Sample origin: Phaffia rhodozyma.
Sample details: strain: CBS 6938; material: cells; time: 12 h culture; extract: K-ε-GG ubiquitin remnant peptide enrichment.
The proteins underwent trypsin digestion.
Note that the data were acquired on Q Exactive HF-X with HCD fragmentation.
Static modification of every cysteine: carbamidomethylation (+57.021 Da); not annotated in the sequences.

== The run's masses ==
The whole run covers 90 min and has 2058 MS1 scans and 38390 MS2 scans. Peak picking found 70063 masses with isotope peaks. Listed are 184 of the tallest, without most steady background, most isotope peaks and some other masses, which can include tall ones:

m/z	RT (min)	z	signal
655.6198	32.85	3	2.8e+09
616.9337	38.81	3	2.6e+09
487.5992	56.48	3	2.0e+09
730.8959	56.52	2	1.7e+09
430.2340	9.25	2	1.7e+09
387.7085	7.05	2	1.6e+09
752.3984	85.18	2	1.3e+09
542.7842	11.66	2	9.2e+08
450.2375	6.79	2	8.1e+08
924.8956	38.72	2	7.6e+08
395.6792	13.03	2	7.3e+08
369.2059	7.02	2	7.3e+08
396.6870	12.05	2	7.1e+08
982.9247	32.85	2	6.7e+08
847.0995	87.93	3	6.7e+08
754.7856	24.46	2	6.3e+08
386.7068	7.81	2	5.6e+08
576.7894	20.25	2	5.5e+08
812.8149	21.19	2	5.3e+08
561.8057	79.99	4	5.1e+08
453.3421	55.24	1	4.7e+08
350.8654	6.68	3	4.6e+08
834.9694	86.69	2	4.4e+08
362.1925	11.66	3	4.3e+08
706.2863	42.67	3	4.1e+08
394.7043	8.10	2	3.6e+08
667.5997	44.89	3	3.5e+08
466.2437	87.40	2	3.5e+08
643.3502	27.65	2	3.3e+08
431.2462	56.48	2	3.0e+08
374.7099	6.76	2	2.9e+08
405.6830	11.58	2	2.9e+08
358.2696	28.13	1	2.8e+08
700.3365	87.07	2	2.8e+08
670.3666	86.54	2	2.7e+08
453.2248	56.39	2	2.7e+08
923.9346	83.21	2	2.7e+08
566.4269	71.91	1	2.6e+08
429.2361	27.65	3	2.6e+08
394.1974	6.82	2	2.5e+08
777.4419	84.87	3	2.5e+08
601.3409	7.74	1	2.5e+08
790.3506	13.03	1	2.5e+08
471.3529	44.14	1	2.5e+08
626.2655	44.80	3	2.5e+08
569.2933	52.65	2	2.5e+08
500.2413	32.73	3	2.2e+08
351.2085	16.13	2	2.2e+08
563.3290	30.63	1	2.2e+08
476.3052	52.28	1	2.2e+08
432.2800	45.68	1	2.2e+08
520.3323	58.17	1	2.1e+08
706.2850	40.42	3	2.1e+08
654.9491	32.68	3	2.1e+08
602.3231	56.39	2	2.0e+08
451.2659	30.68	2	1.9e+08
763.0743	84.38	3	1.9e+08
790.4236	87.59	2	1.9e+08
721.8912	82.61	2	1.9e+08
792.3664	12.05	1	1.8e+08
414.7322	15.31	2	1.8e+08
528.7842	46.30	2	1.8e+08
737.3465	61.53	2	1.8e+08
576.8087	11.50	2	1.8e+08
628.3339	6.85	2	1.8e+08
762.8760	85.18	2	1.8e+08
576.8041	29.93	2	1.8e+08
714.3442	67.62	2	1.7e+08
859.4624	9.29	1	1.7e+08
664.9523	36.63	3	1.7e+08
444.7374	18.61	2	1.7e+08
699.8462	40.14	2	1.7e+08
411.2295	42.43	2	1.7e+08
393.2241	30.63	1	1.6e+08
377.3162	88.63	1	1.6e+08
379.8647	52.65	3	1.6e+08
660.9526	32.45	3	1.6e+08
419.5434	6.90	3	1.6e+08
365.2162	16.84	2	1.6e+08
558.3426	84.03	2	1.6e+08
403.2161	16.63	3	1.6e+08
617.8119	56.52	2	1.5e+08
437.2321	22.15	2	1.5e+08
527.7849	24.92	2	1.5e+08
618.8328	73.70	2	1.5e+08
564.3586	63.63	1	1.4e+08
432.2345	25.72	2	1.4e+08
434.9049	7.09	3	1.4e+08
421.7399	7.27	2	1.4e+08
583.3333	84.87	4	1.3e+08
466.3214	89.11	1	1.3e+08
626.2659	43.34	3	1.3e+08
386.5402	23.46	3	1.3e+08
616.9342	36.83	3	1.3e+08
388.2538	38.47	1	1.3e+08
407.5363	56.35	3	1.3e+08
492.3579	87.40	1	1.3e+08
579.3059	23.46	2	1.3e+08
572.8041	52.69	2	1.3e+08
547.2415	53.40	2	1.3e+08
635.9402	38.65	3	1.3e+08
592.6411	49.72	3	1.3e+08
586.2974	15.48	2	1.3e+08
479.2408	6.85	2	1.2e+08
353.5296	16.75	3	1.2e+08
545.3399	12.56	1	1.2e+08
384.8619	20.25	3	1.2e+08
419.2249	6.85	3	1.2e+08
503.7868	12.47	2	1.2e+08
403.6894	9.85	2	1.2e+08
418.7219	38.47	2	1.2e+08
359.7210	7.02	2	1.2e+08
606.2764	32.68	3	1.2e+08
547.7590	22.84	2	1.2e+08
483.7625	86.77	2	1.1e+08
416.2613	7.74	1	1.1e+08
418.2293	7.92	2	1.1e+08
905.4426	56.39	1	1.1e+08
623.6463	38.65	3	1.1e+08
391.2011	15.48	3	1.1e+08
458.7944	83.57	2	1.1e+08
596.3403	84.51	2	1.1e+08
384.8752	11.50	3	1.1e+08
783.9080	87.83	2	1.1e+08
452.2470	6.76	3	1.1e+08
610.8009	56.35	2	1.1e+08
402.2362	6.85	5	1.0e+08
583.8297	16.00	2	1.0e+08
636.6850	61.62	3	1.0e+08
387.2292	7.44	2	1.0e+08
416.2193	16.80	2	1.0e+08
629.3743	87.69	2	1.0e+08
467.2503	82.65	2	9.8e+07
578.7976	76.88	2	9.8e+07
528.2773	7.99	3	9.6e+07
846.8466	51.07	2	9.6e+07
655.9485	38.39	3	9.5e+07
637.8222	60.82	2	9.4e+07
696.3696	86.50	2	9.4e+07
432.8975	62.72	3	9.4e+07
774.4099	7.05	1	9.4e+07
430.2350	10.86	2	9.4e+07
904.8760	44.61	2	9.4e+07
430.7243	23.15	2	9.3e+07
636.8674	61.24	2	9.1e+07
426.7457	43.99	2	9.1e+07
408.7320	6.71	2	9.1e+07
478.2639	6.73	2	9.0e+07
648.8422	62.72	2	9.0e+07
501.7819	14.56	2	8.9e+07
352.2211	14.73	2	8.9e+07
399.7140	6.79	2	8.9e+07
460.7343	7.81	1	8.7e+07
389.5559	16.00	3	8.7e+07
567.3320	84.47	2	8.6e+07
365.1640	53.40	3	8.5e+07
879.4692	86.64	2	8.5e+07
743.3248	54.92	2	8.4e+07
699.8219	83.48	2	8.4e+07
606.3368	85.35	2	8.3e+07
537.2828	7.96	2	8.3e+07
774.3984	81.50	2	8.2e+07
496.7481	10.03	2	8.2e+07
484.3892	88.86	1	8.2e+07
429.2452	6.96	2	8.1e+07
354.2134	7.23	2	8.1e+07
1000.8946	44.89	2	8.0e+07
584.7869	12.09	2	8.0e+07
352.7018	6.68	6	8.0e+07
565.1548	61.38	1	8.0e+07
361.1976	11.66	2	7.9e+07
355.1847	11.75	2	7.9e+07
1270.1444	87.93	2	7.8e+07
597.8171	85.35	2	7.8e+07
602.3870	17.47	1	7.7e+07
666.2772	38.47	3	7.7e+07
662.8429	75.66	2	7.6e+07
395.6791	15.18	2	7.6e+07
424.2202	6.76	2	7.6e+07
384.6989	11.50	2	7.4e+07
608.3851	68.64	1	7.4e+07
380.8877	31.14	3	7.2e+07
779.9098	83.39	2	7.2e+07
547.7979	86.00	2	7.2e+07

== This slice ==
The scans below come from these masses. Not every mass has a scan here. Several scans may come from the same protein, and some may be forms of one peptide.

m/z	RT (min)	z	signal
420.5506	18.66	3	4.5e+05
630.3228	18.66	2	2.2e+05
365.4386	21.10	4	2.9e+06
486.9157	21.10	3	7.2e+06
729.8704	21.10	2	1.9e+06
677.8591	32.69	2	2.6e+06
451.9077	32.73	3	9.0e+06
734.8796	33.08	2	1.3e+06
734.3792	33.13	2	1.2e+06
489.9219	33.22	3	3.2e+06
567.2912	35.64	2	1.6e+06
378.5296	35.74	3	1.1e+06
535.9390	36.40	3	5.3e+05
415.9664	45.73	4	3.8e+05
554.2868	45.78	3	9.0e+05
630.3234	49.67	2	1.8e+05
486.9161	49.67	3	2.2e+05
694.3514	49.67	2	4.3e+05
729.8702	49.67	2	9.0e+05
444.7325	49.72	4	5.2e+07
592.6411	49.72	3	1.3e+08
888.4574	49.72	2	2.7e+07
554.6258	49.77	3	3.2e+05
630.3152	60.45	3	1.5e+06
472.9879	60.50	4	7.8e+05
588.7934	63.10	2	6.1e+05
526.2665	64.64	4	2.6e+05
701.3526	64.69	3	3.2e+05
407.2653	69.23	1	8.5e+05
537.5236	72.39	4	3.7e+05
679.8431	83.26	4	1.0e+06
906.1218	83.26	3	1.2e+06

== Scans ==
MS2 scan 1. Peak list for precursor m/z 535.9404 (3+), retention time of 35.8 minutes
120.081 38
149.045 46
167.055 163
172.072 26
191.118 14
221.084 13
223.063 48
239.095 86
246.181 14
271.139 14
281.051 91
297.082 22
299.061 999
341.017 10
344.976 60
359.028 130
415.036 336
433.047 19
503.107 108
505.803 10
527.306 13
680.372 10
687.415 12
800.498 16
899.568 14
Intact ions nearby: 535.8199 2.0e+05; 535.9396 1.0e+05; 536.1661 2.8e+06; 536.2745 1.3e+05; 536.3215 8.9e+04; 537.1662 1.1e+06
What each peak is: 246.181 [y2 +VK], 191.118 [a2], 120.081 [imm. F]
Proposed peptides:
1) FAQGHFEK[GG]SVDVK | 0.20
2) FAQGHFEKSVDVK[GG] | 0.05
Positional isomers that this scan does not fully resolve.

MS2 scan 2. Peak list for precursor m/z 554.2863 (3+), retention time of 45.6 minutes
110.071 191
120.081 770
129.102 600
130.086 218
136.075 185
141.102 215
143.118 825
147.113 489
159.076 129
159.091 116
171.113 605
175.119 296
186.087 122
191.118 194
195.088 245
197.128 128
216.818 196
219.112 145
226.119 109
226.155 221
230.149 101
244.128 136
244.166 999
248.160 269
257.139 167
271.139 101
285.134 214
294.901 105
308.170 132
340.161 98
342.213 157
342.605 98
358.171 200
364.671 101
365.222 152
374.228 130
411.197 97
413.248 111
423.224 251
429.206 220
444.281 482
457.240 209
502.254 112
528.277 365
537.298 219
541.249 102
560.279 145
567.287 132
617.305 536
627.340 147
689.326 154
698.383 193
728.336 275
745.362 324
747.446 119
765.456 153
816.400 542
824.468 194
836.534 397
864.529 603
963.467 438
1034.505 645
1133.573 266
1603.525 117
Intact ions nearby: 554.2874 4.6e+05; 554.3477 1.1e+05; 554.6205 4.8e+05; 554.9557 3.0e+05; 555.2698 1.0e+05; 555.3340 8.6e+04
What each peak is: 147.113 [y1 +K], 423.224 [y3 +FE], 560.279 [y4 +H], 617.305 [y5 +G], 745.362 [y6 +Q], 816.400 [y7 +A], 963.467 [y8 +F], 1034.505 [y9 +A], 1133.573 [y10 +V], 567.287 [y10 2+], 171.113 [b2 +VA], 528.277 [b4 +DK[GG]], 627.340 [b5 +V], 698.383 [b6 +A], 129.102 [y1-H2O], 130.086 [y1-NH3], 728.336 [y6-NH3], 364.671 [y6-NH3 2+], 143.118 [a2], 186.087 [int QG], 191.118 [int AF-CO], 195.088 [int GH], 219.112 [int AF], 257.139 [int HF-CO], 285.134 [int HF], 342.213 [int K[GG]V], 358.171 [int DK[GG]], 413.248 [int K[GG]VA], 429.206 [int ADK[GG]], 457.240 [int DK[GG]V], 110.071 [imm. H], 120.081 [imm. F]
Proposed peptides:
1) VADK[GG]VAFAQGHFEK | 0.99

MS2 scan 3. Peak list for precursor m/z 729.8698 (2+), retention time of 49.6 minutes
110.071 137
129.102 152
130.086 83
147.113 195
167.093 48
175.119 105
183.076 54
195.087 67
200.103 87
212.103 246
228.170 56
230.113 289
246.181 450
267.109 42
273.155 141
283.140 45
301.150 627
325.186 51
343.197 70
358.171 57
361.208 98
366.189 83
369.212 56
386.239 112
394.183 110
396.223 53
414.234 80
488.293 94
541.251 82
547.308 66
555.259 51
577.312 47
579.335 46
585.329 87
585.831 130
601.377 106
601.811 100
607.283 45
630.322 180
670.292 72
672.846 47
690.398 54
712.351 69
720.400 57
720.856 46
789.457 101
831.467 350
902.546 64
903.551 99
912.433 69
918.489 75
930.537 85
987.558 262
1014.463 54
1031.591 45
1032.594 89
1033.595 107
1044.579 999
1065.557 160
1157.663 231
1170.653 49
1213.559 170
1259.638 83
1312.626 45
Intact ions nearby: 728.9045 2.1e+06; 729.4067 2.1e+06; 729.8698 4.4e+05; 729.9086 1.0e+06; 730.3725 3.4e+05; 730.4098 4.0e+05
What each peak is: 147.113 [y1 +K], 246.181 [y2 +V], 361.208 [y3 +D], 547.308 [y5 +SV], 918.489 [y7 +EK[GG]], 1065.557 [y8 +F], 601.811 [y9 2+ +H], 1259.638 [y10 +G], 630.322 [y10 2+], 200.103 [b2 +AQ], 394.183 [b4 +GH], 541.251 [b5 +F], 670.292 [b6 +E], 912.433 [b7 +K[GG]], 1213.559 [b10 +SVD], 607.283 [b10 2+], 1312.626 [b11 +V], 129.102 [y1-H2O], 130.086 [y1-NH3], 228.170 [y2-H2O], 343.197 [y3-H2O], 183.076 [b2-NH3], 366.189 [a4], 110.071 [imm. H]
Proposed peptides:
1) AQGHFEK[GG]SVDVK | 0.99

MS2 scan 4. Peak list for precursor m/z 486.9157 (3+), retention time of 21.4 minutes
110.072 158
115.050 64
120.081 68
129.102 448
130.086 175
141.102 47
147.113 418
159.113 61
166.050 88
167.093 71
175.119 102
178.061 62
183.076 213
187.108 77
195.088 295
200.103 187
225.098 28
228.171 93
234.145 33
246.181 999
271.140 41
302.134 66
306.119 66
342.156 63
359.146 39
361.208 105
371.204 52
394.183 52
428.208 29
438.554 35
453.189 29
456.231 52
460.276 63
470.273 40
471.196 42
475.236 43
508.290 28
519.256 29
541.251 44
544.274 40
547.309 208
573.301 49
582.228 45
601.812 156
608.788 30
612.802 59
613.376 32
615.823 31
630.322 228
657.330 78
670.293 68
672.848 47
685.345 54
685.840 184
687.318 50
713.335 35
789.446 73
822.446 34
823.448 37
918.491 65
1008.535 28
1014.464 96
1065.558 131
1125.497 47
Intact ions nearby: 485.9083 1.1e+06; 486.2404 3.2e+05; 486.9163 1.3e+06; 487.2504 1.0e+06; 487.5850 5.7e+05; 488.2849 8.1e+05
The same neutral mass as scan 3, in a different charge state, but 28 min earlier. The peaks in common include scan 3's y1, y2, y3, y5, y7, y8, y9 2+ and y10 2+.
What each peak is: 147.113 [y1 +K], 246.181 [y2 +V], 361.208 [y3 +D], 460.276 [y4 +V], 547.309 [y5 +S], 789.446 [y6 +K[GG]], 918.491 [y7 +E], 1065.558 [y8 +F], 601.812 [y9 2+ +H], 630.322 [y10 2+ +G], 200.103 [b2 +AQ], 394.183 [b4 +GH], 541.251 [b5 +F], 670.293 [b6 +E], 129.102 [y1-H2O], 130.086 [y1-NH3], 228.171 [y2-H2O], 685.345 [y11-H2O 2+], 685.840 [y11-NH3 2+], 183.076 [b2-NH3], 159.113 [int SV-CO], 167.093 [int GH-CO], 187.108 [int SV], 195.088 [int GH], 302.134 [int SVD], 342.156 [int GHF], 471.196 [int GHFE], 519.256 [int FEK[GG]], 544.274 [int K[GG]SVD], 110.072 [imm. H], 120.081 [imm. F]
Proposed peptides:
1) AQGHFEK[GG]SVDVK | 0.99

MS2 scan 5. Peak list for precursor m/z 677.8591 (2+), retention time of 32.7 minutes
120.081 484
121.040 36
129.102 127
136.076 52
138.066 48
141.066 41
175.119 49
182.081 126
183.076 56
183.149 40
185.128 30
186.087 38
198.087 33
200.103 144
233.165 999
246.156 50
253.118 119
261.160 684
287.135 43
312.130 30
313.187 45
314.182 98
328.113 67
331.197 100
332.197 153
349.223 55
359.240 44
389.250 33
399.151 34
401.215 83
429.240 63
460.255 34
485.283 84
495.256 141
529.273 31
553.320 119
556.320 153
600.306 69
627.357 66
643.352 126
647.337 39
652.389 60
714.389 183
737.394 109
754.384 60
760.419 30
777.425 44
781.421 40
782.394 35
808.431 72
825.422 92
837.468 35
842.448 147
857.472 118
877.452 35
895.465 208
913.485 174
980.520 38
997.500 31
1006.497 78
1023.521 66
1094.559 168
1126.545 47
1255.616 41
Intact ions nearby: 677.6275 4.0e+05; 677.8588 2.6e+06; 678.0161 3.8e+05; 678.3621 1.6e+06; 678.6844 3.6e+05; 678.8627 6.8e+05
What each peak is: 331.197 [y3 +PSK], 782.394 [y7], 1126.545 [y10 +ACI], 1023.521 [b9], 129.102 [y1-H2O], 313.187 [y3-H2O], 1006.497 [b9-NH3]
Proposed peptides:
1) KVACIGAWHPSK as its M+1 isotope | 0.65

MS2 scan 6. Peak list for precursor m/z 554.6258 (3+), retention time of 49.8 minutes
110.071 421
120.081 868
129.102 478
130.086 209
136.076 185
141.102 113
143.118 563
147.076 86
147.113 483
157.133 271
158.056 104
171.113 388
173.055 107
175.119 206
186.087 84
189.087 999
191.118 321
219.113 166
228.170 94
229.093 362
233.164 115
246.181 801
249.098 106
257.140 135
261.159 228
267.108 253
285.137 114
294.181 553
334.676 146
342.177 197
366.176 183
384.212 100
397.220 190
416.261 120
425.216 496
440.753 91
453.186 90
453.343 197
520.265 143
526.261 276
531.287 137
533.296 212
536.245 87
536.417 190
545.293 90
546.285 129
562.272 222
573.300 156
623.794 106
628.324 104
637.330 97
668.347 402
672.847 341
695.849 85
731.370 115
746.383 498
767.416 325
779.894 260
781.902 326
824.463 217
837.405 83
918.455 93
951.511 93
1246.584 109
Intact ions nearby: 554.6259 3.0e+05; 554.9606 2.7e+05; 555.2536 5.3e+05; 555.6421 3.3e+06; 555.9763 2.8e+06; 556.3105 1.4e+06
What each peak is: 147.113 [y1 +K], 246.181 [y2 +V], 951.511 [y8], 573.300 [y10 2+ +GH], 637.330 [y11 2+ +Q], 672.847 [y12 2+ +A], 746.383 [y13 2+ +F], 781.902 [y14 2+ +A], 171.113 [b2 +VA], 129.102 [y1-H2O], 130.086 [y1-NH3], 228.170 [y2-H2O], 628.324 [y11-H2O 2+], 143.118 [a2], 110.071 [imm. H], 120.081 [imm. F]
Proposed peptides:
1) VAFAQGHFEKSVDVK | 0.99

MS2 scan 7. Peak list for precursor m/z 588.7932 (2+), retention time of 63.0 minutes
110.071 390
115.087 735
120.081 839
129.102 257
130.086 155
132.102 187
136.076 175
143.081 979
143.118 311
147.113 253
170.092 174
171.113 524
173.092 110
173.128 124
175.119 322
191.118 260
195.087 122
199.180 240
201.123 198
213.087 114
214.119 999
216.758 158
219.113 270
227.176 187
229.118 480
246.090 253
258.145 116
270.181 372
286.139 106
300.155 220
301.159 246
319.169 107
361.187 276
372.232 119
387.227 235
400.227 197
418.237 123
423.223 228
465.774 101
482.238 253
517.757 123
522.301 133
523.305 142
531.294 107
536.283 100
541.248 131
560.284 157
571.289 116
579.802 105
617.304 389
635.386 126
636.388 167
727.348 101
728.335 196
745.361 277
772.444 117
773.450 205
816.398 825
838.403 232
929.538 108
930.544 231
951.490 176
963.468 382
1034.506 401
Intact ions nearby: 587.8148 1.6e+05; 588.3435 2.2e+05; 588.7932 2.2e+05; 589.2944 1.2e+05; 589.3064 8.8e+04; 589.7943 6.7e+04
Compared with scan 2, the neutral mass is about 484.27 Da lighter. The peaks in common include scan 2's y1, y3, y6, y7, y8 and y9. Moved by the same mass: scan 2's b6 to 214.119 (b2 here).
What each peak is: 147.113 [y1 +K], 423.223 [y3 +FE], 745.361 [y6 +QGH], 816.398 [y7 +A], 963.468 [y8 +F], 482.238 [y8 2+], 1034.506 [y9 +A], 517.757 [y9 2+], 143.081 [b1 +[Carbamyl]-V], 214.119 [b2 +A], 361.187 [b3 +F], 560.284 [b5 +AQ], 617.304 [b6 +G], 129.102 [y1-H2O], 130.086 [y1-NH3], 258.145 [y2-H2O], 727.348 [y6-H2O], 728.335 [y6-NH3], 115.087 [a1], 191.118 [int AF-CO], 195.087 [int GH], 219.113 [int AF], 110.071 [imm. H], 120.081 [imm. F]
Proposed peptides:
1) [Carbamyl]-VAFAQGHFEK | 0.85

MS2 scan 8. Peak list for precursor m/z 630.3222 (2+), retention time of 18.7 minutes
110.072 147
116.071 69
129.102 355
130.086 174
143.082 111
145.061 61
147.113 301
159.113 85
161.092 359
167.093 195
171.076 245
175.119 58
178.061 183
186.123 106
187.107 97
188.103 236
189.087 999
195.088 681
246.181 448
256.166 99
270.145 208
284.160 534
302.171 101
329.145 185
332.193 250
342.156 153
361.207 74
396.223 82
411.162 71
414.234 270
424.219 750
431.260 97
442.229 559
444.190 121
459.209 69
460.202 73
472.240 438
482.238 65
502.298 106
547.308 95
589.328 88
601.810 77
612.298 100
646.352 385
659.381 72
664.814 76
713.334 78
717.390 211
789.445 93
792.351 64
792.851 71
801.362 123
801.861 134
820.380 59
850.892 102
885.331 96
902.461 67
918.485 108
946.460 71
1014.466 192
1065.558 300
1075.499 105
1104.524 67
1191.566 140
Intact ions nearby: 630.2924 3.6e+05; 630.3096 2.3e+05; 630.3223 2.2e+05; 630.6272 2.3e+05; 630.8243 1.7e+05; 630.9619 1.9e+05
Relative to scan 3, the neutral mass is about 199.10 Da lighter. The peaks in common include scan 3's y1, y2, y3, y5, y7, y8 and y9 2+. Shifted by that mass: that scan's b4 to 195.088 (b2 here), b5 to 342.156 (b3 here), b7 to 713.334 (b5 here), b10 to 1014.466 (b8 here).
What each peak is: 147.113 [y1 +K], 246.181 [y2 +V], 361.207 [y3 +D], 547.308 [y5 +SV], 789.445 [y6 +K[GG]], 918.485 [y7 +E], 1065.558 [y8 +F], 601.810 [y9 2+ +H], 195.088 [b2 +GH], 342.156 [b3 +F], 713.334 [b5 +EK[GG]], 1014.466 [b8 +SVD], 129.102 [y1-H2O], 130.086 [y1-NH3], 167.093 [a2], 110.072 [imm. H]
Proposed peptides:
1) GHFEK[GG]SVDVK | 0.99

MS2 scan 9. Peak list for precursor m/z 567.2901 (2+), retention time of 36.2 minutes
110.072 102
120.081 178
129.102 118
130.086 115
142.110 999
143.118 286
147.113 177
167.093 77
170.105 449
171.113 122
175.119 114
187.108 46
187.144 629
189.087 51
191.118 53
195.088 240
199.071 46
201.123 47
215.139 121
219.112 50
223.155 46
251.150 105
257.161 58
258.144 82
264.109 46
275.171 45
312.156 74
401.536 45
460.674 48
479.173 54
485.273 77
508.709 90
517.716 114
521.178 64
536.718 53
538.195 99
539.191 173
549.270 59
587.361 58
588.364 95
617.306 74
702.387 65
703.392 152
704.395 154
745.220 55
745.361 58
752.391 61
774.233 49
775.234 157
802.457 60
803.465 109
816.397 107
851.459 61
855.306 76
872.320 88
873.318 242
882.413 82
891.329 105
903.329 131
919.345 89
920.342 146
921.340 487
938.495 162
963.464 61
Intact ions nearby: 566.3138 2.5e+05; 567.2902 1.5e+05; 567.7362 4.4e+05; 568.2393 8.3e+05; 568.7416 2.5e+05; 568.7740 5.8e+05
Against scan 7, this peptide measures about 43.01 Da lighter. The peaks in common include scan 7's y1, y6, y7 and y8. Shifted by that mass: scan 7's b2 to 171.113.
What each peak is: 147.113 [y1 +K], 617.306 [y5], 745.361 [y6 +Q], 816.397 [y7 +A], 963.464 [y8 +F], 171.113 [b2 +VA], 129.102 [y1-H2O], 130.086 [y1-NH3], 258.144 [y2-H2O], 143.118 [a2], 110.072 [imm. H], 120.081 [imm. F]
Proposed peptides:
1) VAFAQGHFEK | 0.99

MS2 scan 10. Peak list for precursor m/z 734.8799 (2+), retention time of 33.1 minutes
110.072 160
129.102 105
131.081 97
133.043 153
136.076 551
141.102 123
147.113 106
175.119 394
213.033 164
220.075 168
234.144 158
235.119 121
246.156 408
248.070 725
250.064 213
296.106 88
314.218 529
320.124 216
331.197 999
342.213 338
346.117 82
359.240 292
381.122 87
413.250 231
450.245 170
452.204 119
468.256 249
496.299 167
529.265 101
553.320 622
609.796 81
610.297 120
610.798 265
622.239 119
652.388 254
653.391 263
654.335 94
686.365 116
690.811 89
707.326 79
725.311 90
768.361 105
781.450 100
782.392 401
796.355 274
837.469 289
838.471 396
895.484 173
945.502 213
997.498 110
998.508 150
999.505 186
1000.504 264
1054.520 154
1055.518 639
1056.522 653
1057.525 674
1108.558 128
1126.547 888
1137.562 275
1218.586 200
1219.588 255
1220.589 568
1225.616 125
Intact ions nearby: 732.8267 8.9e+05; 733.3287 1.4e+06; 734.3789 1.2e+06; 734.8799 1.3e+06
What each peak is: 147.113 [y1 +K], 234.144 [y2 +S], 331.197 [y3 +P], 468.256 [y4 +H], 654.335 [y5 +W], 782.392 [y7 +GA], 895.484 [y8 +I], 1055.518 [y9 +C], 1126.547 [y10 +A], 1225.616 [y11 +V], 342.213 [b2 +K[GG]V], 413.250 [b3 +A], 686.365 [b5 +CI], 1000.504 [b8 +GAW], 1137.562 [b9 +H], 129.102 [y1-H2O], 450.245 [y4-H2O], 314.218 [a2], 452.204 [int GAWH], 110.072 [imm. H], 133.043 [imm. C(cam)], 1056.522 [y9 isotope], 1057.525 [y9 2nd isotope]
Proposed peptides:
1) K[GG]VACIGAWHPSK as its M+1 isotope | 0.99

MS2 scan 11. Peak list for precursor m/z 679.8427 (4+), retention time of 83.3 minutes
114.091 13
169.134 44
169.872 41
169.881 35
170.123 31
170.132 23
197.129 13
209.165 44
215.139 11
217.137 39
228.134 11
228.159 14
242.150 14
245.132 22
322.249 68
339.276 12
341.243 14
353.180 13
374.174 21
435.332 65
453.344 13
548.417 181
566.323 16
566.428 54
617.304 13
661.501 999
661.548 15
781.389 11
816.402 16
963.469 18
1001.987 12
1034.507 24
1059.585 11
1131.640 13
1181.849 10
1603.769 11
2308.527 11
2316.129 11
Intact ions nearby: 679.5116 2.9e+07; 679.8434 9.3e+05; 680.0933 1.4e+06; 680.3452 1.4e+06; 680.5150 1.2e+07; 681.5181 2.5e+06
Relative to scan 2, the neutral mass is about 1055.50 Da heavier. Shared peaks include that scan's y5, y7, y8 and y9.
What each peak is: 617.304 [y5], 816.402 [y7 +AQ], 963.469 [y8 +F], 1034.507 [y9 +A], 781.389 [y13 2+], 1001.987 [y18 2+], 245.132 [b2 +LM], 374.174 [b3 +E], 217.137 [a2]
Proposed peptides:
1) LMEIQVNGGNVADK[GG]VAFAQGHFEK | 0.90

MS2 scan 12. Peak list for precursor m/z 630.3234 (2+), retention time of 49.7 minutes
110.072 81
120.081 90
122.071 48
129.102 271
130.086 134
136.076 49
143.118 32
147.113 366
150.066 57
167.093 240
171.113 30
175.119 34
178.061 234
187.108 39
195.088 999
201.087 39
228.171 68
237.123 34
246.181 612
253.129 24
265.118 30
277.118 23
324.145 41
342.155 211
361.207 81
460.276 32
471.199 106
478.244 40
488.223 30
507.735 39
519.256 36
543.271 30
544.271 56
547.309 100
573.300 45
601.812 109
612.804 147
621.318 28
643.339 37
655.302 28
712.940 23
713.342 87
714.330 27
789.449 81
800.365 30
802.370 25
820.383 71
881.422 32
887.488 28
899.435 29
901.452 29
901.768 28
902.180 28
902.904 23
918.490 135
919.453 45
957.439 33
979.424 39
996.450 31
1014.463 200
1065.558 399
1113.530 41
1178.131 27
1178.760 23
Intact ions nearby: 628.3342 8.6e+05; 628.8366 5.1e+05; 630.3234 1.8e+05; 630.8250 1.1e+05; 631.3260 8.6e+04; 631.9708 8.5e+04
Same precursor as scan 8, but 31 min later. Shared peaks include scan 8's y1, y2, y3, y5, y6, y7, y8 and y9 2+.
What each peak is: 147.113 [y1 +K], 246.181 [y2 +V], 361.207 [y3 +D], 460.276 [y4 +V], 547.309 [y5 +S], 789.449 [y6 +K[GG]], 918.490 [y7 +E], 1065.558 [y8 +F], 601.812 [y9 2+ +H], 195.088 [b2 +GH], 342.155 [b3 +F], 471.199 [b4 +E], 713.342 [b5 +K[GG]], 800.365 [b6 +S], 899.435 [b7 +V], 1014.463 [b8 +D], 507.735 [b8 2+], 1113.530 [b9 +V], 129.102 [y1-H2O], 130.086 [y1-NH3], 228.171 [y2-H2O], 324.145 [b3-H2O], 881.422 [b7-H2O], 996.450 [b8-H2O], 167.093 [a2], 621.318 [prec-H2O 2+], 187.108 [int SV], 277.118 [int FE], 519.256 [int FEK[GG]], 544.271 [int K[GG]SVD], 110.072 [imm. H], 120.081 [imm. F]
Proposed peptides:
1) GHFEK[GG]SVDVK | 0.99

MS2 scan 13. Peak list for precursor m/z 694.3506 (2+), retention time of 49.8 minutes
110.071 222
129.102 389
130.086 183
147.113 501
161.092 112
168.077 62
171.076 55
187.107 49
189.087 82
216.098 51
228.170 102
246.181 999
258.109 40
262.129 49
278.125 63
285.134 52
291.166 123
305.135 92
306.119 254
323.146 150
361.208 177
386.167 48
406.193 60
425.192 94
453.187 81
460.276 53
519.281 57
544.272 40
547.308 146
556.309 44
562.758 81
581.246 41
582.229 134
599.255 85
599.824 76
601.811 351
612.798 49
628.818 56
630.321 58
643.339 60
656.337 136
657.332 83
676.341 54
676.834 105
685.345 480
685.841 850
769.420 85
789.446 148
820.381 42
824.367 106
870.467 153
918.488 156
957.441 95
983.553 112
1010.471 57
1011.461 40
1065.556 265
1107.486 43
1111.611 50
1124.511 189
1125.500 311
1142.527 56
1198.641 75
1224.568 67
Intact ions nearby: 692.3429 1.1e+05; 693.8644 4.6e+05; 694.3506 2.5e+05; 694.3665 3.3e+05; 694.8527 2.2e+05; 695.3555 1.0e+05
Compared with scan 3, this peptide measures about 71.04 Da lighter. The two peak together, so the shorter may have broken off the longer in the ion source. Shared peaks include scan 3's y1, y2, y3, y5, y7, y8, y9 2+ and y10 2+. Shifted by that mass: that scan's b4 to 323.146 (b3 here), b6 to 599.255 (b5 here), b10 to 1142.527 (b9 here).
What each peak is: 147.113 [y1 +K], 246.181 [y2 +V], 361.208 [y3 +D], 460.276 [y4 +V], 547.308 [y5 +S], 789.446 [y6 +K[GG]], 918.488 [y7 +E], 1065.556 [y8 +F], 601.811 [y9 2+ +H], 630.321 [y10 2+ +G], 323.146 [b3 +QGH], 599.255 [b5 +FE], 1142.527 [b9], 129.102 [y1-H2O], 130.086 [y1-NH3], 228.170 [y2-H2O], 168.077 [b2-H2O], 305.135 [b3-H2O], 306.119 [b3-NH3], 453.187 [b4-NH3], 581.246 [b5-H2O], 582.229 [b5-NH3], 824.367 [b6-NH3], 1010.471 [b8-NH3], 1124.511 [b9-H2O], 1125.500 [b9-NH3], 562.758 [b9-H2O 2+], 1224.568 [b10-NH3], 685.345 [prec-H2O 2+], 685.841 [prec-NH3 2+], 187.107 [int SV], 285.134 [int HF], 544.272 [int K[GG]SVD], 110.071 [imm. H]
Proposed peptides:
1) QGHFEK[GG]SVDVK | 0.99

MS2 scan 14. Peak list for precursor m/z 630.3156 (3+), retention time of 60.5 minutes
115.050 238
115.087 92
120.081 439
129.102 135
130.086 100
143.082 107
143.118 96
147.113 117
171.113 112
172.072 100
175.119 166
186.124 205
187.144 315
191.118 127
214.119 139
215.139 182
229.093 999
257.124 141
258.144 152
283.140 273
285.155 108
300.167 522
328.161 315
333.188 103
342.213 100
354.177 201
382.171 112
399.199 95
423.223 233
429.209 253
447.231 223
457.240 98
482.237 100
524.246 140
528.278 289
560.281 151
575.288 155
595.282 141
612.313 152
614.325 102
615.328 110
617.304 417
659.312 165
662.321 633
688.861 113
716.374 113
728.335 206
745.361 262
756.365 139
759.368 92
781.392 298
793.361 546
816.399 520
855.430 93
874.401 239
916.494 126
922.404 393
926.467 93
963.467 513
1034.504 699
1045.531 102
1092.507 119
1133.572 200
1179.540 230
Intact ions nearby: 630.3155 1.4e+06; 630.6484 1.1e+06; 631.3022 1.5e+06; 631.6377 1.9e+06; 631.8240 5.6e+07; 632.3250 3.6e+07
Against scan 2, the neutral mass is about 228.09 Da heavier. The peaks in common include that scan's y3, y4, y5, y6, y7, y8, y9 and y10. Shifted by that mass: scan 2's b2 to 399.199 (b5 here), b4 to 756.365 (b7 here), b5 to 855.430 (b8 here), b6 to 926.467 (b9 here).
What each peak is: 147.113 [y1 +K], 423.223 [y3 +FE], 560.281 [y4 +H], 617.304 [y5 +G], 745.361 [y6 +Q], 816.399 [y7 +A], 963.467 [y8 +F], 482.237 [y8 2+], 1034.504 [y9 +A], 1133.572 [y10 +V], 781.392 [y13 2+ +ADK[GG]], 115.050 [b2 +GG], 229.093 [b3 +N], 328.161 [b4 +V], 399.199 [b5 +A], 756.365 [b7 +DK[GG]], 855.430 [b8 +V], 926.467 [b9 +A], 129.102 [y1-H2O], 130.086 [y1-NH3], 258.144 [y2-H2O], 728.335 [y6-NH3], 382.171 [b5-NH3], 300.167 [a4], 143.118 [int VA-CO], 171.113 [int VA], 172.072 [int GN], 186.124 [int NV-CO], 214.119 [int NV], 257.124 [int AQG], 285.155 [int NVA], 342.213 [int K[GG]V], 429.209 [int ADK[GG]], 457.240 [int DK[GG]V], 528.278 [int VADK[GG]], 120.081 [imm. F]
Proposed peptides:
1) GGNVADK[GG]VAFAQGHFEK | 0.99

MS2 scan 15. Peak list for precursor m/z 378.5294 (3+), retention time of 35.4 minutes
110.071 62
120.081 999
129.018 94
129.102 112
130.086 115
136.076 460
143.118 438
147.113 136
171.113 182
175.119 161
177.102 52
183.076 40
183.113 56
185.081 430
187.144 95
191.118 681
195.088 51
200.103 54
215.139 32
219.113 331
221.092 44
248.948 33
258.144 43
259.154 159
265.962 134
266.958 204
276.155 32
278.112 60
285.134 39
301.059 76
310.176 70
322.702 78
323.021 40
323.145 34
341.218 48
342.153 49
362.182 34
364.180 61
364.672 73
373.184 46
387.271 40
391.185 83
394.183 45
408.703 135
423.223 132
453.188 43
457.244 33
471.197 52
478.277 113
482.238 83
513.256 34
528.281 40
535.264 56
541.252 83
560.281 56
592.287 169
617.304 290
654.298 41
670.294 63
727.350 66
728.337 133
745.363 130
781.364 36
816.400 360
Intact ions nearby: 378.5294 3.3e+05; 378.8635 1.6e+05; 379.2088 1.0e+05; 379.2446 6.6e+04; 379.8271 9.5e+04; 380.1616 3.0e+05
The same neutral mass as scan 9, in a different charge state. The peaks in common include scan 9's b2, y1, y5, y6 and y7.
What each peak is: 147.113 [y1 +K], 276.155 [y2 +E], 423.223 [y3 +F], 560.281 [y4 +H], 617.304 [y5 +G], 745.363 [y6 +Q], 373.184 [y6 2+], 816.400 [y7 +A], 408.703 [y7 2+], 482.238 [y8 2+ +F], 171.113 [b2 +VA], 129.102 [y1-H2O], 130.086 [y1-NH3], 258.144 [y2-H2O], 727.350 [y6-H2O], 728.337 [y6-NH3], 364.180 [y6-H2O 2+], 364.672 [y6-NH3 2+], 143.118 [a2], 191.118 [int AF-CO], 195.088 [int GH], 200.103 [int AQ], 219.113 [int AF], 285.134 [int HF], 323.145 [int QGH], 342.153 [int GHF], 394.183 [int AQGH], 471.197 [int GHFE], 110.071 [imm. H], 120.081 [imm. F]
Proposed peptides:
1) VAFAQGHFEK | 0.99

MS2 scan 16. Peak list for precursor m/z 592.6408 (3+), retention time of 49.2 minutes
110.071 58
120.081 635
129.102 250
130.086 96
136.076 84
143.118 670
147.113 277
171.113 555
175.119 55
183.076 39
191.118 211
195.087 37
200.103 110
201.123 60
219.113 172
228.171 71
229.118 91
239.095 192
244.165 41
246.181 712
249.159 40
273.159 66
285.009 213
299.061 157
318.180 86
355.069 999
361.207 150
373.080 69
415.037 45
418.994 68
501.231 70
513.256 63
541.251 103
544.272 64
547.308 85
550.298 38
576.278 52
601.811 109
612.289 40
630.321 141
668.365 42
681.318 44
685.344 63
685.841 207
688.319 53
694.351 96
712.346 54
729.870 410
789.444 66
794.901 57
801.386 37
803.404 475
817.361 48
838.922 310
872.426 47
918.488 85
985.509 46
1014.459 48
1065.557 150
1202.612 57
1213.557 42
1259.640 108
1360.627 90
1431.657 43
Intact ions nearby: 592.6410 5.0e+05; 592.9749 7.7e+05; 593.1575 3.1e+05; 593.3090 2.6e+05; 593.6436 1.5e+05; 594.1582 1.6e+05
Compared with scan 6, the neutral mass is about 114.04 Da heavier. Recurring here: scan 6's b2, y1 and y2. Moved by the same mass, divided by the ion's charge: that scan's y8 to 1065.557, y10 2+ to 630.321, y11 2+ to 694.351, y12 2+ to 729.870, y13 2+ to 803.404.
What each peak is: 147.113 [y1 +K], 246.181 [y2 +V], 361.207 [y3 +D], 547.308 [y5 +SV], 789.444 [y6 +K[GG]], 918.488 [y7 +E], 1065.557 [y8 +F], 1202.612 [y9 +H], 601.811 [y9 2+], 1259.640 [y10 +G], 630.321 [y10 2+], 694.351 [y11 2+ +Q], 729.870 [y12 2+ +A], 803.404 [y13 2+ +F], 838.922 [y14 2+ +A], 171.113 [b2 +VA], 318.180 [b3 +F], 129.102 [y1-H2O], 130.086 [y1-NH3], 228.171 [y2-H2O], 685.344 [y11-H2O 2+], 685.841 [y11-NH3 2+], 143.118 [a2], 191.118 [int AF-CO], 195.087 [int GH], 200.103 [int AQ], 219.113 [int AF], 544.272 [int K[GG]SVD], 110.071 [imm. H], 120.081 [imm. F]
Proposed peptides:
1) VAFAQGHFEK[GG]SVDVK | 0.99

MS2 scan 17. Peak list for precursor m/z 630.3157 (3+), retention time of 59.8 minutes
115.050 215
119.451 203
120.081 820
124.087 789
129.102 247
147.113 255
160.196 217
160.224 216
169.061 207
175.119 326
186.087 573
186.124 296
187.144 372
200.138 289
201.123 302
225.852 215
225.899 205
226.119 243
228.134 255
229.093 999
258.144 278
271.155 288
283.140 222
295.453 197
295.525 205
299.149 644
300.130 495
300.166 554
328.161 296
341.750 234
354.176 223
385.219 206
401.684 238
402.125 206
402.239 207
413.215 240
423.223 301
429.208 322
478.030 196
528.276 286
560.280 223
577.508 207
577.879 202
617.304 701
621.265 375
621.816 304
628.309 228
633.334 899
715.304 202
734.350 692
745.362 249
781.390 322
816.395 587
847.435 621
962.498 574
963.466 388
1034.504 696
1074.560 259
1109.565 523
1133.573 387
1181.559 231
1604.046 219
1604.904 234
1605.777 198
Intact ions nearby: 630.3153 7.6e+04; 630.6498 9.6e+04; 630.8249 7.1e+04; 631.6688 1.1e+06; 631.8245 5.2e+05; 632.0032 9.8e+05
Same precursor as scan 14. Shared peaks include scan 14's y4, y5, y6, y7, y8, y9, y10 and y13 2+.
What each peak is: 147.113 [y1 +K], 423.223 [y3 +FE], 560.280 [y4 +H], 617.304 [y5 +G], 745.362 [y6 +Q], 816.395 [y7 +A], 963.466 [y8 +F], 1034.504 [y9 +A], 1133.573 [y10 +V], 781.390 [y13 2+ +ADK[GG]], 115.050 [b2 +GG], 229.093 [b3 +N], 328.161 [b4 +V], 129.102 [y1-H2O], 258.144 [y2-H2O], 628.309 [b12-NH3 2+], 300.166 [a4], 429.208 [int ADK[GG]], 528.276 [int VADK[GG]], 120.081 [imm. F]
Proposed peptides:
1) GGNVADK[GG]VAFAQGHFEK | 0.99

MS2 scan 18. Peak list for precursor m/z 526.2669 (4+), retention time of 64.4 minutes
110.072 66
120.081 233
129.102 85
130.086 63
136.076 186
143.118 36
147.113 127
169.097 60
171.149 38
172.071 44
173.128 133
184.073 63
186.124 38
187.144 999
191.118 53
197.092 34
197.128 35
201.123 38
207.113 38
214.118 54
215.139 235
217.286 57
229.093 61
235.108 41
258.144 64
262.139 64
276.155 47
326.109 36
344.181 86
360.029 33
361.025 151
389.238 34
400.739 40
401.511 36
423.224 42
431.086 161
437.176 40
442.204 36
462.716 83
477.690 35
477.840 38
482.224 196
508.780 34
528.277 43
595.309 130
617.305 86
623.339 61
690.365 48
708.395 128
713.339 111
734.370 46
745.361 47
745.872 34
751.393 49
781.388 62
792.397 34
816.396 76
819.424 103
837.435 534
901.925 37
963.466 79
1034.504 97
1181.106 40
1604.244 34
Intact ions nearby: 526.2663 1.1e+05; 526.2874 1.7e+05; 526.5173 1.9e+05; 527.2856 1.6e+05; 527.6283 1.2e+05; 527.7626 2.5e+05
Compared with scan 17, this peptide measures about 213.11 Da heavier. Shared peaks include scan 17's y1, y3, y5, y6, y7, y8, y9 and y13 2+. Moved by the same mass: scan 17's b3 to 442.204 (b5 here).
What each peak is: 147.113 [y1 +K], 276.155 [y2 +E], 423.224 [y3 +F], 617.305 [y5 +GH], 745.361 [y6 +Q], 816.396 [y7 +A], 963.466 [y8 +F], 1034.504 [y9 +A], 745.872 [y12 2+ +DK[GG]V], 781.388 [y13 2+ +A], 214.118 [b2 +VN], 442.204 [b5 +GGN], 129.102 [y1-H2O], 130.086 [y1-NH3], 258.144 [y2-H2O], 197.092 [b2-NH3], 734.370 [b14-H2O 2+], 186.124 [a2], 229.093 [int NGG], 528.277 [int VADK[GG]], 110.072 [imm. H], 120.081 [imm. F]
Proposed peptides:
1) VNGGNVADK[GG]VAFAQGHFEK | 0.99

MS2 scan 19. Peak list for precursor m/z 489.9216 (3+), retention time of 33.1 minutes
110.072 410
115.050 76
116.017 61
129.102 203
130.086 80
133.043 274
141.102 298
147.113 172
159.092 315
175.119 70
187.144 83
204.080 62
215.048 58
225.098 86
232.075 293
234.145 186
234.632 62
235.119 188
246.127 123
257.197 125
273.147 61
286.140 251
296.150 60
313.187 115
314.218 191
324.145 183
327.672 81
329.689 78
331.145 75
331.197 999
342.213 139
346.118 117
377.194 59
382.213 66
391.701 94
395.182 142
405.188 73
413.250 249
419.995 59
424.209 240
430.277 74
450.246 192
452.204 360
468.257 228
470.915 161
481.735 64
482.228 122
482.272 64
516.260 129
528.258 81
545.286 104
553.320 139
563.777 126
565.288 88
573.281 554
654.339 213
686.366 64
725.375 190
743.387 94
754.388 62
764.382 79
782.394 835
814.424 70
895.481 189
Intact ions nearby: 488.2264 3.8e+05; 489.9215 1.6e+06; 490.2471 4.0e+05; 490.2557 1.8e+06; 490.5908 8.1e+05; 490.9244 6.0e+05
What each peak is: 147.113 [y1 +K], 234.145 [y2 +S], 331.197 [y3 +P], 468.257 [y4 +H], 234.632 [y4 2+], 654.339 [y5 +W], 327.672 [y5 2+], 725.375 [y6 +A], 782.394 [y7 +G], 391.701 [y7 2+], 895.481 [y8 +I], 528.258 [y9 2+ +C], 563.777 [y10 2+ +A], 342.213 [b2 +K[GG]V], 413.250 [b3 +A], 573.281 [b4 +C], 686.366 [b5 +I], 743.387 [b6 +G], 814.424 [b7 +A], 129.102 [y1-H2O], 130.086 [y1-NH3], 313.187 [y3-H2O], 450.246 [y4-H2O], 764.382 [y7-H2O], 314.218 [a2], 545.286 [a4], 204.080 [int AC-CO], 232.075 [int AC], 235.119 [int HP], 296.150 [int WH-CO], 324.145 [int WH], 331.145 [int VAC], 395.182 [int AWH], 452.204 [int GAWH], 110.072 [imm. H], 133.043 [imm. C(cam)], 159.092 [imm. W]
Proposed peptides:
1) K[GG]VACIGAWHPSK | 0.99

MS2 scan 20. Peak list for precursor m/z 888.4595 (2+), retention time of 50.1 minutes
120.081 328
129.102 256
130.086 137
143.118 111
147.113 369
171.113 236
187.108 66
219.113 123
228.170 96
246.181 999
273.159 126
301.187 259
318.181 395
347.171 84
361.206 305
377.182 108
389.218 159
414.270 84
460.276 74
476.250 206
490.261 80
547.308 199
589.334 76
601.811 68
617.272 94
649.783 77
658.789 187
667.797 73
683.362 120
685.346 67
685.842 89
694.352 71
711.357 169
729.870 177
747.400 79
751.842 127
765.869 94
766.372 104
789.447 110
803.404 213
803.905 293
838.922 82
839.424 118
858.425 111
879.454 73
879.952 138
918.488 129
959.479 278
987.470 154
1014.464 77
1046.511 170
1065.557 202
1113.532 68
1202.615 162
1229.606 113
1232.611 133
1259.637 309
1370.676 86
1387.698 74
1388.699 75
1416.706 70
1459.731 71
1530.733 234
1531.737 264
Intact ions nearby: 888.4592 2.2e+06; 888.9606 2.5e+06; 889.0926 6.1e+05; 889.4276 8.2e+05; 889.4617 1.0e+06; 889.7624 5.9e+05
Same neutral mass as scan 16, in a different charge state. Shared peaks include that scan's y8, y9, y9 2+, y10, y11 2+, y12 2+, y13 2+ and y14 2+.
What each peak is: 147.113 [y1 +K], 246.181 [y2 +V], 361.206 [y3 +D], 460.276 [y4 +V], 547.308 [y5 +S], 789.447 [y6 +K[GG]], 918.488 [y7 +E], 1065.557 [y8 +F], 1202.615 [y9 +H], 601.811 [y9 2+], 1259.637 [y10 +G], 1387.698 [y11 +Q], 694.352 [y11 2+], 729.870 [y12 2+ +A], 803.404 [y13 2+ +F], 838.922 [y14 2+ +A], 171.113 [b2 +VA], 318.181 [b3 +F], 389.218 [b4 +A], 711.357 [b7 +QGH], 858.425 [b8 +F], 987.470 [b9 +E], 1229.606 [b10 +K[GG]], 1530.733 [b13 +SVD], 765.869 [b13 2+], 129.102 [y1-H2O], 130.086 [y1-NH3], 228.170 [y2-H2O], 1370.676 [y11-NH3], 685.346 [y11-H2O 2+], 685.842 [y11-NH3 2+], 143.118 [a2], 683.362 [a7], 959.479 [a9], 879.454 [prec-H2O 2+], 879.952 [prec-NH3 2+], 187.108 [int SV], 219.113 [int AF], 347.171 [int FAQ], 120.081 [imm. F], 766.372 [b13 2+ isotope], 803.905 [y13 2+ isotope], 839.424 [y14 2+ isotope], 1388.699 [y11 isotope], 1531.737 [b13 isotope]
Proposed peptides:
1) VAFAQGHFEK[GG]SVDVK | 0.99

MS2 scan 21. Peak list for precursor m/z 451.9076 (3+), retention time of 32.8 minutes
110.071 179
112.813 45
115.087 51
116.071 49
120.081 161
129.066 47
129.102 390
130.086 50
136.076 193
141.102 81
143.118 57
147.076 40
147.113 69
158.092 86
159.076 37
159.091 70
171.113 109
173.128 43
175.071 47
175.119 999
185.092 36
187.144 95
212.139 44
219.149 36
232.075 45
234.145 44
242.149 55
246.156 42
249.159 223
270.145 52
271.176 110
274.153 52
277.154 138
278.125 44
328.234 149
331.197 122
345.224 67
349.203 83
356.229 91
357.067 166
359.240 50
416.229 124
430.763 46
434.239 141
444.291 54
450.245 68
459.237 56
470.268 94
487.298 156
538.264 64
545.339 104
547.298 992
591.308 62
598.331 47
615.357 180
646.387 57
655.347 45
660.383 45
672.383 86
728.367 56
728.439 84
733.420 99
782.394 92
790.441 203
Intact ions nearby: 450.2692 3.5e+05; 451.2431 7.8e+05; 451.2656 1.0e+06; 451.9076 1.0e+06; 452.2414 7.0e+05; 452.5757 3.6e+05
Compared with scan 19, this peptide measures about 114.04 Da lighter. Recurring here: that scan's y1, y2, y3 and y7. Moved by the same mass: scan 19's b4 to 459.237.
What each peak is: 147.113 [y1 +K], 234.145 [y2 +S], 331.197 [y3 +P], 782.394 [y7], 459.237 [b4], 129.102 [y1-H2O], 130.086 [y1-NH3], 450.245 [y4-H2O], 141.102 [b3-H2O 2+], 110.071 [imm. H], 159.091 [imm. W]
Proposed peptides:
1) KVACIGAWHPSK | 0.90

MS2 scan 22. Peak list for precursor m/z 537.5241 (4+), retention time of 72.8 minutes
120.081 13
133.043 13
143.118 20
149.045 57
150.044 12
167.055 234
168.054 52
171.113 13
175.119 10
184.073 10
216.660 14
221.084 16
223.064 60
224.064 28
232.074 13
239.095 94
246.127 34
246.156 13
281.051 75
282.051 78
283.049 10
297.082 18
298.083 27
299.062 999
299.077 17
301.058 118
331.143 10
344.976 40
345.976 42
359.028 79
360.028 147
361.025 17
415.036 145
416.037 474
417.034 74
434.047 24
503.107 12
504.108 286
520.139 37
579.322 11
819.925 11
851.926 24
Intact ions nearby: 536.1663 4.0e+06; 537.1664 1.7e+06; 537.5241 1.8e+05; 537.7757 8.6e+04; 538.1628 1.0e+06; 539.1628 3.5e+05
What each peak is: 175.119 [y1 +R], 246.156 [y2 +A], 579.322 [y5 +FSV], 851.926 [y14 2+], 171.113 [b2 +VA], 331.143 [b3 +C], 819.925 [y14-CH4SO 2+], 143.118 [a2], 120.081 [imm. F], 133.043 [imm. C(cam)]
Proposed peptides:
1) VACIGAWHPSK[GG]VM[Oxidation]FSVAR as its M+1 isotope | 0.75

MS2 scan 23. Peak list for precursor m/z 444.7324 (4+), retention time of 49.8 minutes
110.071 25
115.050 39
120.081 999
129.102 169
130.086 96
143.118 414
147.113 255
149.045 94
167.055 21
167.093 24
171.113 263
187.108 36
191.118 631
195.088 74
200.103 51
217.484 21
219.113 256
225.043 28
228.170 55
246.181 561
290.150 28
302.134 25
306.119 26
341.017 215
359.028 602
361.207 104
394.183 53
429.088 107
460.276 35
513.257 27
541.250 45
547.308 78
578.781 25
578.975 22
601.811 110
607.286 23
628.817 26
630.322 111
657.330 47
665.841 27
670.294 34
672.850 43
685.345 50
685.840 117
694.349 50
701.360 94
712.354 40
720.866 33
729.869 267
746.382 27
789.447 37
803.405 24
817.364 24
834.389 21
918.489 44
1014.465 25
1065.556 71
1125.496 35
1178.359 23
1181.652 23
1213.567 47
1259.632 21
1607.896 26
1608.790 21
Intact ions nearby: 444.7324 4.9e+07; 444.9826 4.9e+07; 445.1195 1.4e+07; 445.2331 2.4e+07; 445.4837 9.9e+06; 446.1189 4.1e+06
The same neutral mass as scan 16, in a different charge state. The peaks in common include that scan's y7, y8, y9 2+, y10, y10 2+, y11 2+, y12 2+ and y13 2+.
What each peak is: 147.113 [y1 +K], 246.181 [y2 +V], 361.207 [y3 +D], 460.276 [y4 +V], 547.308 [y5 +S], 789.447 [y6 +K[GG]], 918.489 [y7 +E], 1065.556 [y8 +F], 601.811 [y9 2+ +H], 1259.632 [y10 +G], 630.322 [y10 2+], 694.349 [y11 2+ +Q], 729.869 [y12 2+ +A], 803.405 [y13 2+ +F], 171.113 [b2 +VA], 129.102 [y1-H2O], 130.086 [y1-NH3], 228.170 [y2-H2O], 685.345 [y11-H2O 2+], 685.840 [y11-NH3 2+], 720.866 [y12-H2O 2+], 143.118 [a2], 167.093 [int GH-CO], 187.108 [int SV], 191.118 [int AF-CO], 195.088 [int GH], 200.103 [int AQ], 219.113 [int AF], 290.150 [int AFA], 302.134 [int SVD], 394.183 [int AQGH], 110.071 [imm. H], 120.081 [imm. F]
Proposed peptides:
1) VAFAQGHFEK[GG]SVDVK | 0.99

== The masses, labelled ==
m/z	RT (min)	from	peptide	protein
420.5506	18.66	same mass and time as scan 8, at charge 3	GHFEK[GG]SVDVK	60s ribosomal protein l3 (A0A0F7SSD0)
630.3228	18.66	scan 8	GHFEK[GG]SVDVK	60s ribosomal protein l3 (A0A0F7SSD0)
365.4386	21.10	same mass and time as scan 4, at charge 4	AQGHFEK[GG]SVDVK	60s ribosomal protein l3 (A0A0F7SSD0)
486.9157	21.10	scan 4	AQGHFEK[GG]SVDVK	60s ribosomal protein l3 (A0A0F7SSD0)
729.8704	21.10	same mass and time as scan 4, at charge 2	AQGHFEK[GG]SVDVK	60s ribosomal protein l3 (A0A0F7SSD0)
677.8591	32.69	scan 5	KVACIGAWHPSK as its M+1 isotope (uncertain)	60s ribosomal protein l3 (A0A0F7SSD0), if the peptide is right
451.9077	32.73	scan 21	KVACIGAWHPSK	60s ribosomal protein l3 (A0A0F7SSD0)
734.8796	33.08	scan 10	K[GG]VACIGAWHPSK as its M+1 isotope	60s ribosomal protein l3 (A0A0F7SSD0)
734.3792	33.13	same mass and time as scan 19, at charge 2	K[GG]VACIGAWHPSK	60s ribosomal protein l3 (A0A0F7SSD0)
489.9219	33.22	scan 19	K[GG]VACIGAWHPSK	60s ribosomal protein l3 (A0A0F7SSD0)
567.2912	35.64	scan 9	VAFAQGHFEK	60s ribosomal protein l3 (A0A0F7SSD0)
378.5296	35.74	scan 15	VAFAQGHFEK	60s ribosomal protein l3 (A0A0F7SSD0)
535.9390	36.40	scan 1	FAQGHFEK[GG]SVDVK (only a guess)	60s ribosomal protein l3 (A0A0F7SSD0), if the peptide is right
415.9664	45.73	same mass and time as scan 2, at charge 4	VADK[GG]VAFAQGHFEK	60s ribosomal protein l3 (A0A0F7SSD0)
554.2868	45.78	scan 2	VADK[GG]VAFAQGHFEK	60s ribosomal protein l3 (A0A0F7SSD0)
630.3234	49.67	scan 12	GHFEK[GG]SVDVK	60s ribosomal protein l3 (A0A0F7SSD0)
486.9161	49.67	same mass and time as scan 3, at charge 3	AQGHFEK[GG]SVDVK	60s ribosomal protein l3 (A0A0F7SSD0)
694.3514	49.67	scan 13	QGHFEK[GG]SVDVK	60s ribosomal protein l3 (A0A0F7SSD0)
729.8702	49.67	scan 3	AQGHFEK[GG]SVDVK	60s ribosomal protein l3 (A0A0F7SSD0)
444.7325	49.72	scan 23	VAFAQGHFEK[GG]SVDVK	60s ribosomal protein l3 (A0A0F7SSD0)
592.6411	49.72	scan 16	VAFAQGHFEK[GG]SVDVK	60s ribosomal protein l3 (A0A0F7SSD0)
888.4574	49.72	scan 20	VAFAQGHFEK[GG]SVDVK	60s ribosomal protein l3 (A0A0F7SSD0)
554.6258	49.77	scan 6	VAFAQGHFEKSVDVK	60s ribosomal protein l3 (A0A0F7SSD0)
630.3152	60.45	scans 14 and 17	GGNVADK[GG]VAFAQGHFEK	60s ribosomal protein l3 (A0A0F7SSD0)
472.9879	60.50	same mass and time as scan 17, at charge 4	GGNVADK[GG]VAFAQGHFEK	60s ribosomal protein l3 (A0A0F7SSD0)
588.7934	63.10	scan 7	[Carbamyl]-VAFAQGHFEK	60s ribosomal protein l3 (A0A0F7SSD0)
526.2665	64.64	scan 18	VNGGNVADK[GG]VAFAQGHFEK	60s ribosomal protein l3 (A0A0F7SSD0)
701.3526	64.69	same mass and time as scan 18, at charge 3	VNGGNVADK[GG]VAFAQGHFEK	60s ribosomal protein l3 (A0A0F7SSD0)
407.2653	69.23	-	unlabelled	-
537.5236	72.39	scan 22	VACIGAWHPSK[GG]VM[Oxidation]FSVAR as its M+1 isotope (uncertain)	60s ribosomal protein l3 (A0A0F7SSD0), if the peptide is right
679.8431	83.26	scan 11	LMEIQVNGGNVADK[GG]VAFAQGHFEK	60s ribosomal protein l3 (A0A0F7SSD0)
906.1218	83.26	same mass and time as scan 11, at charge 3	LMEIQVNGGNVADK[GG]VAFAQGHFEK	60s ribosomal protein l3 (A0A0F7SSD0)

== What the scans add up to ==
- Scans 2, 3, 4, 6, 7, 8, 9, 10, 11, 12, 13, 14, 15, 16, 17, 18, 19, 20, 21 and 23: 10 peptides of 60s ribosomal protein l3 (A0A0F7SSD0, Phaffia rhodozyma). These scans cover residues 179-207 and 249-260 of its 388 residues. Scans 1, 5 and 22 may belong here too.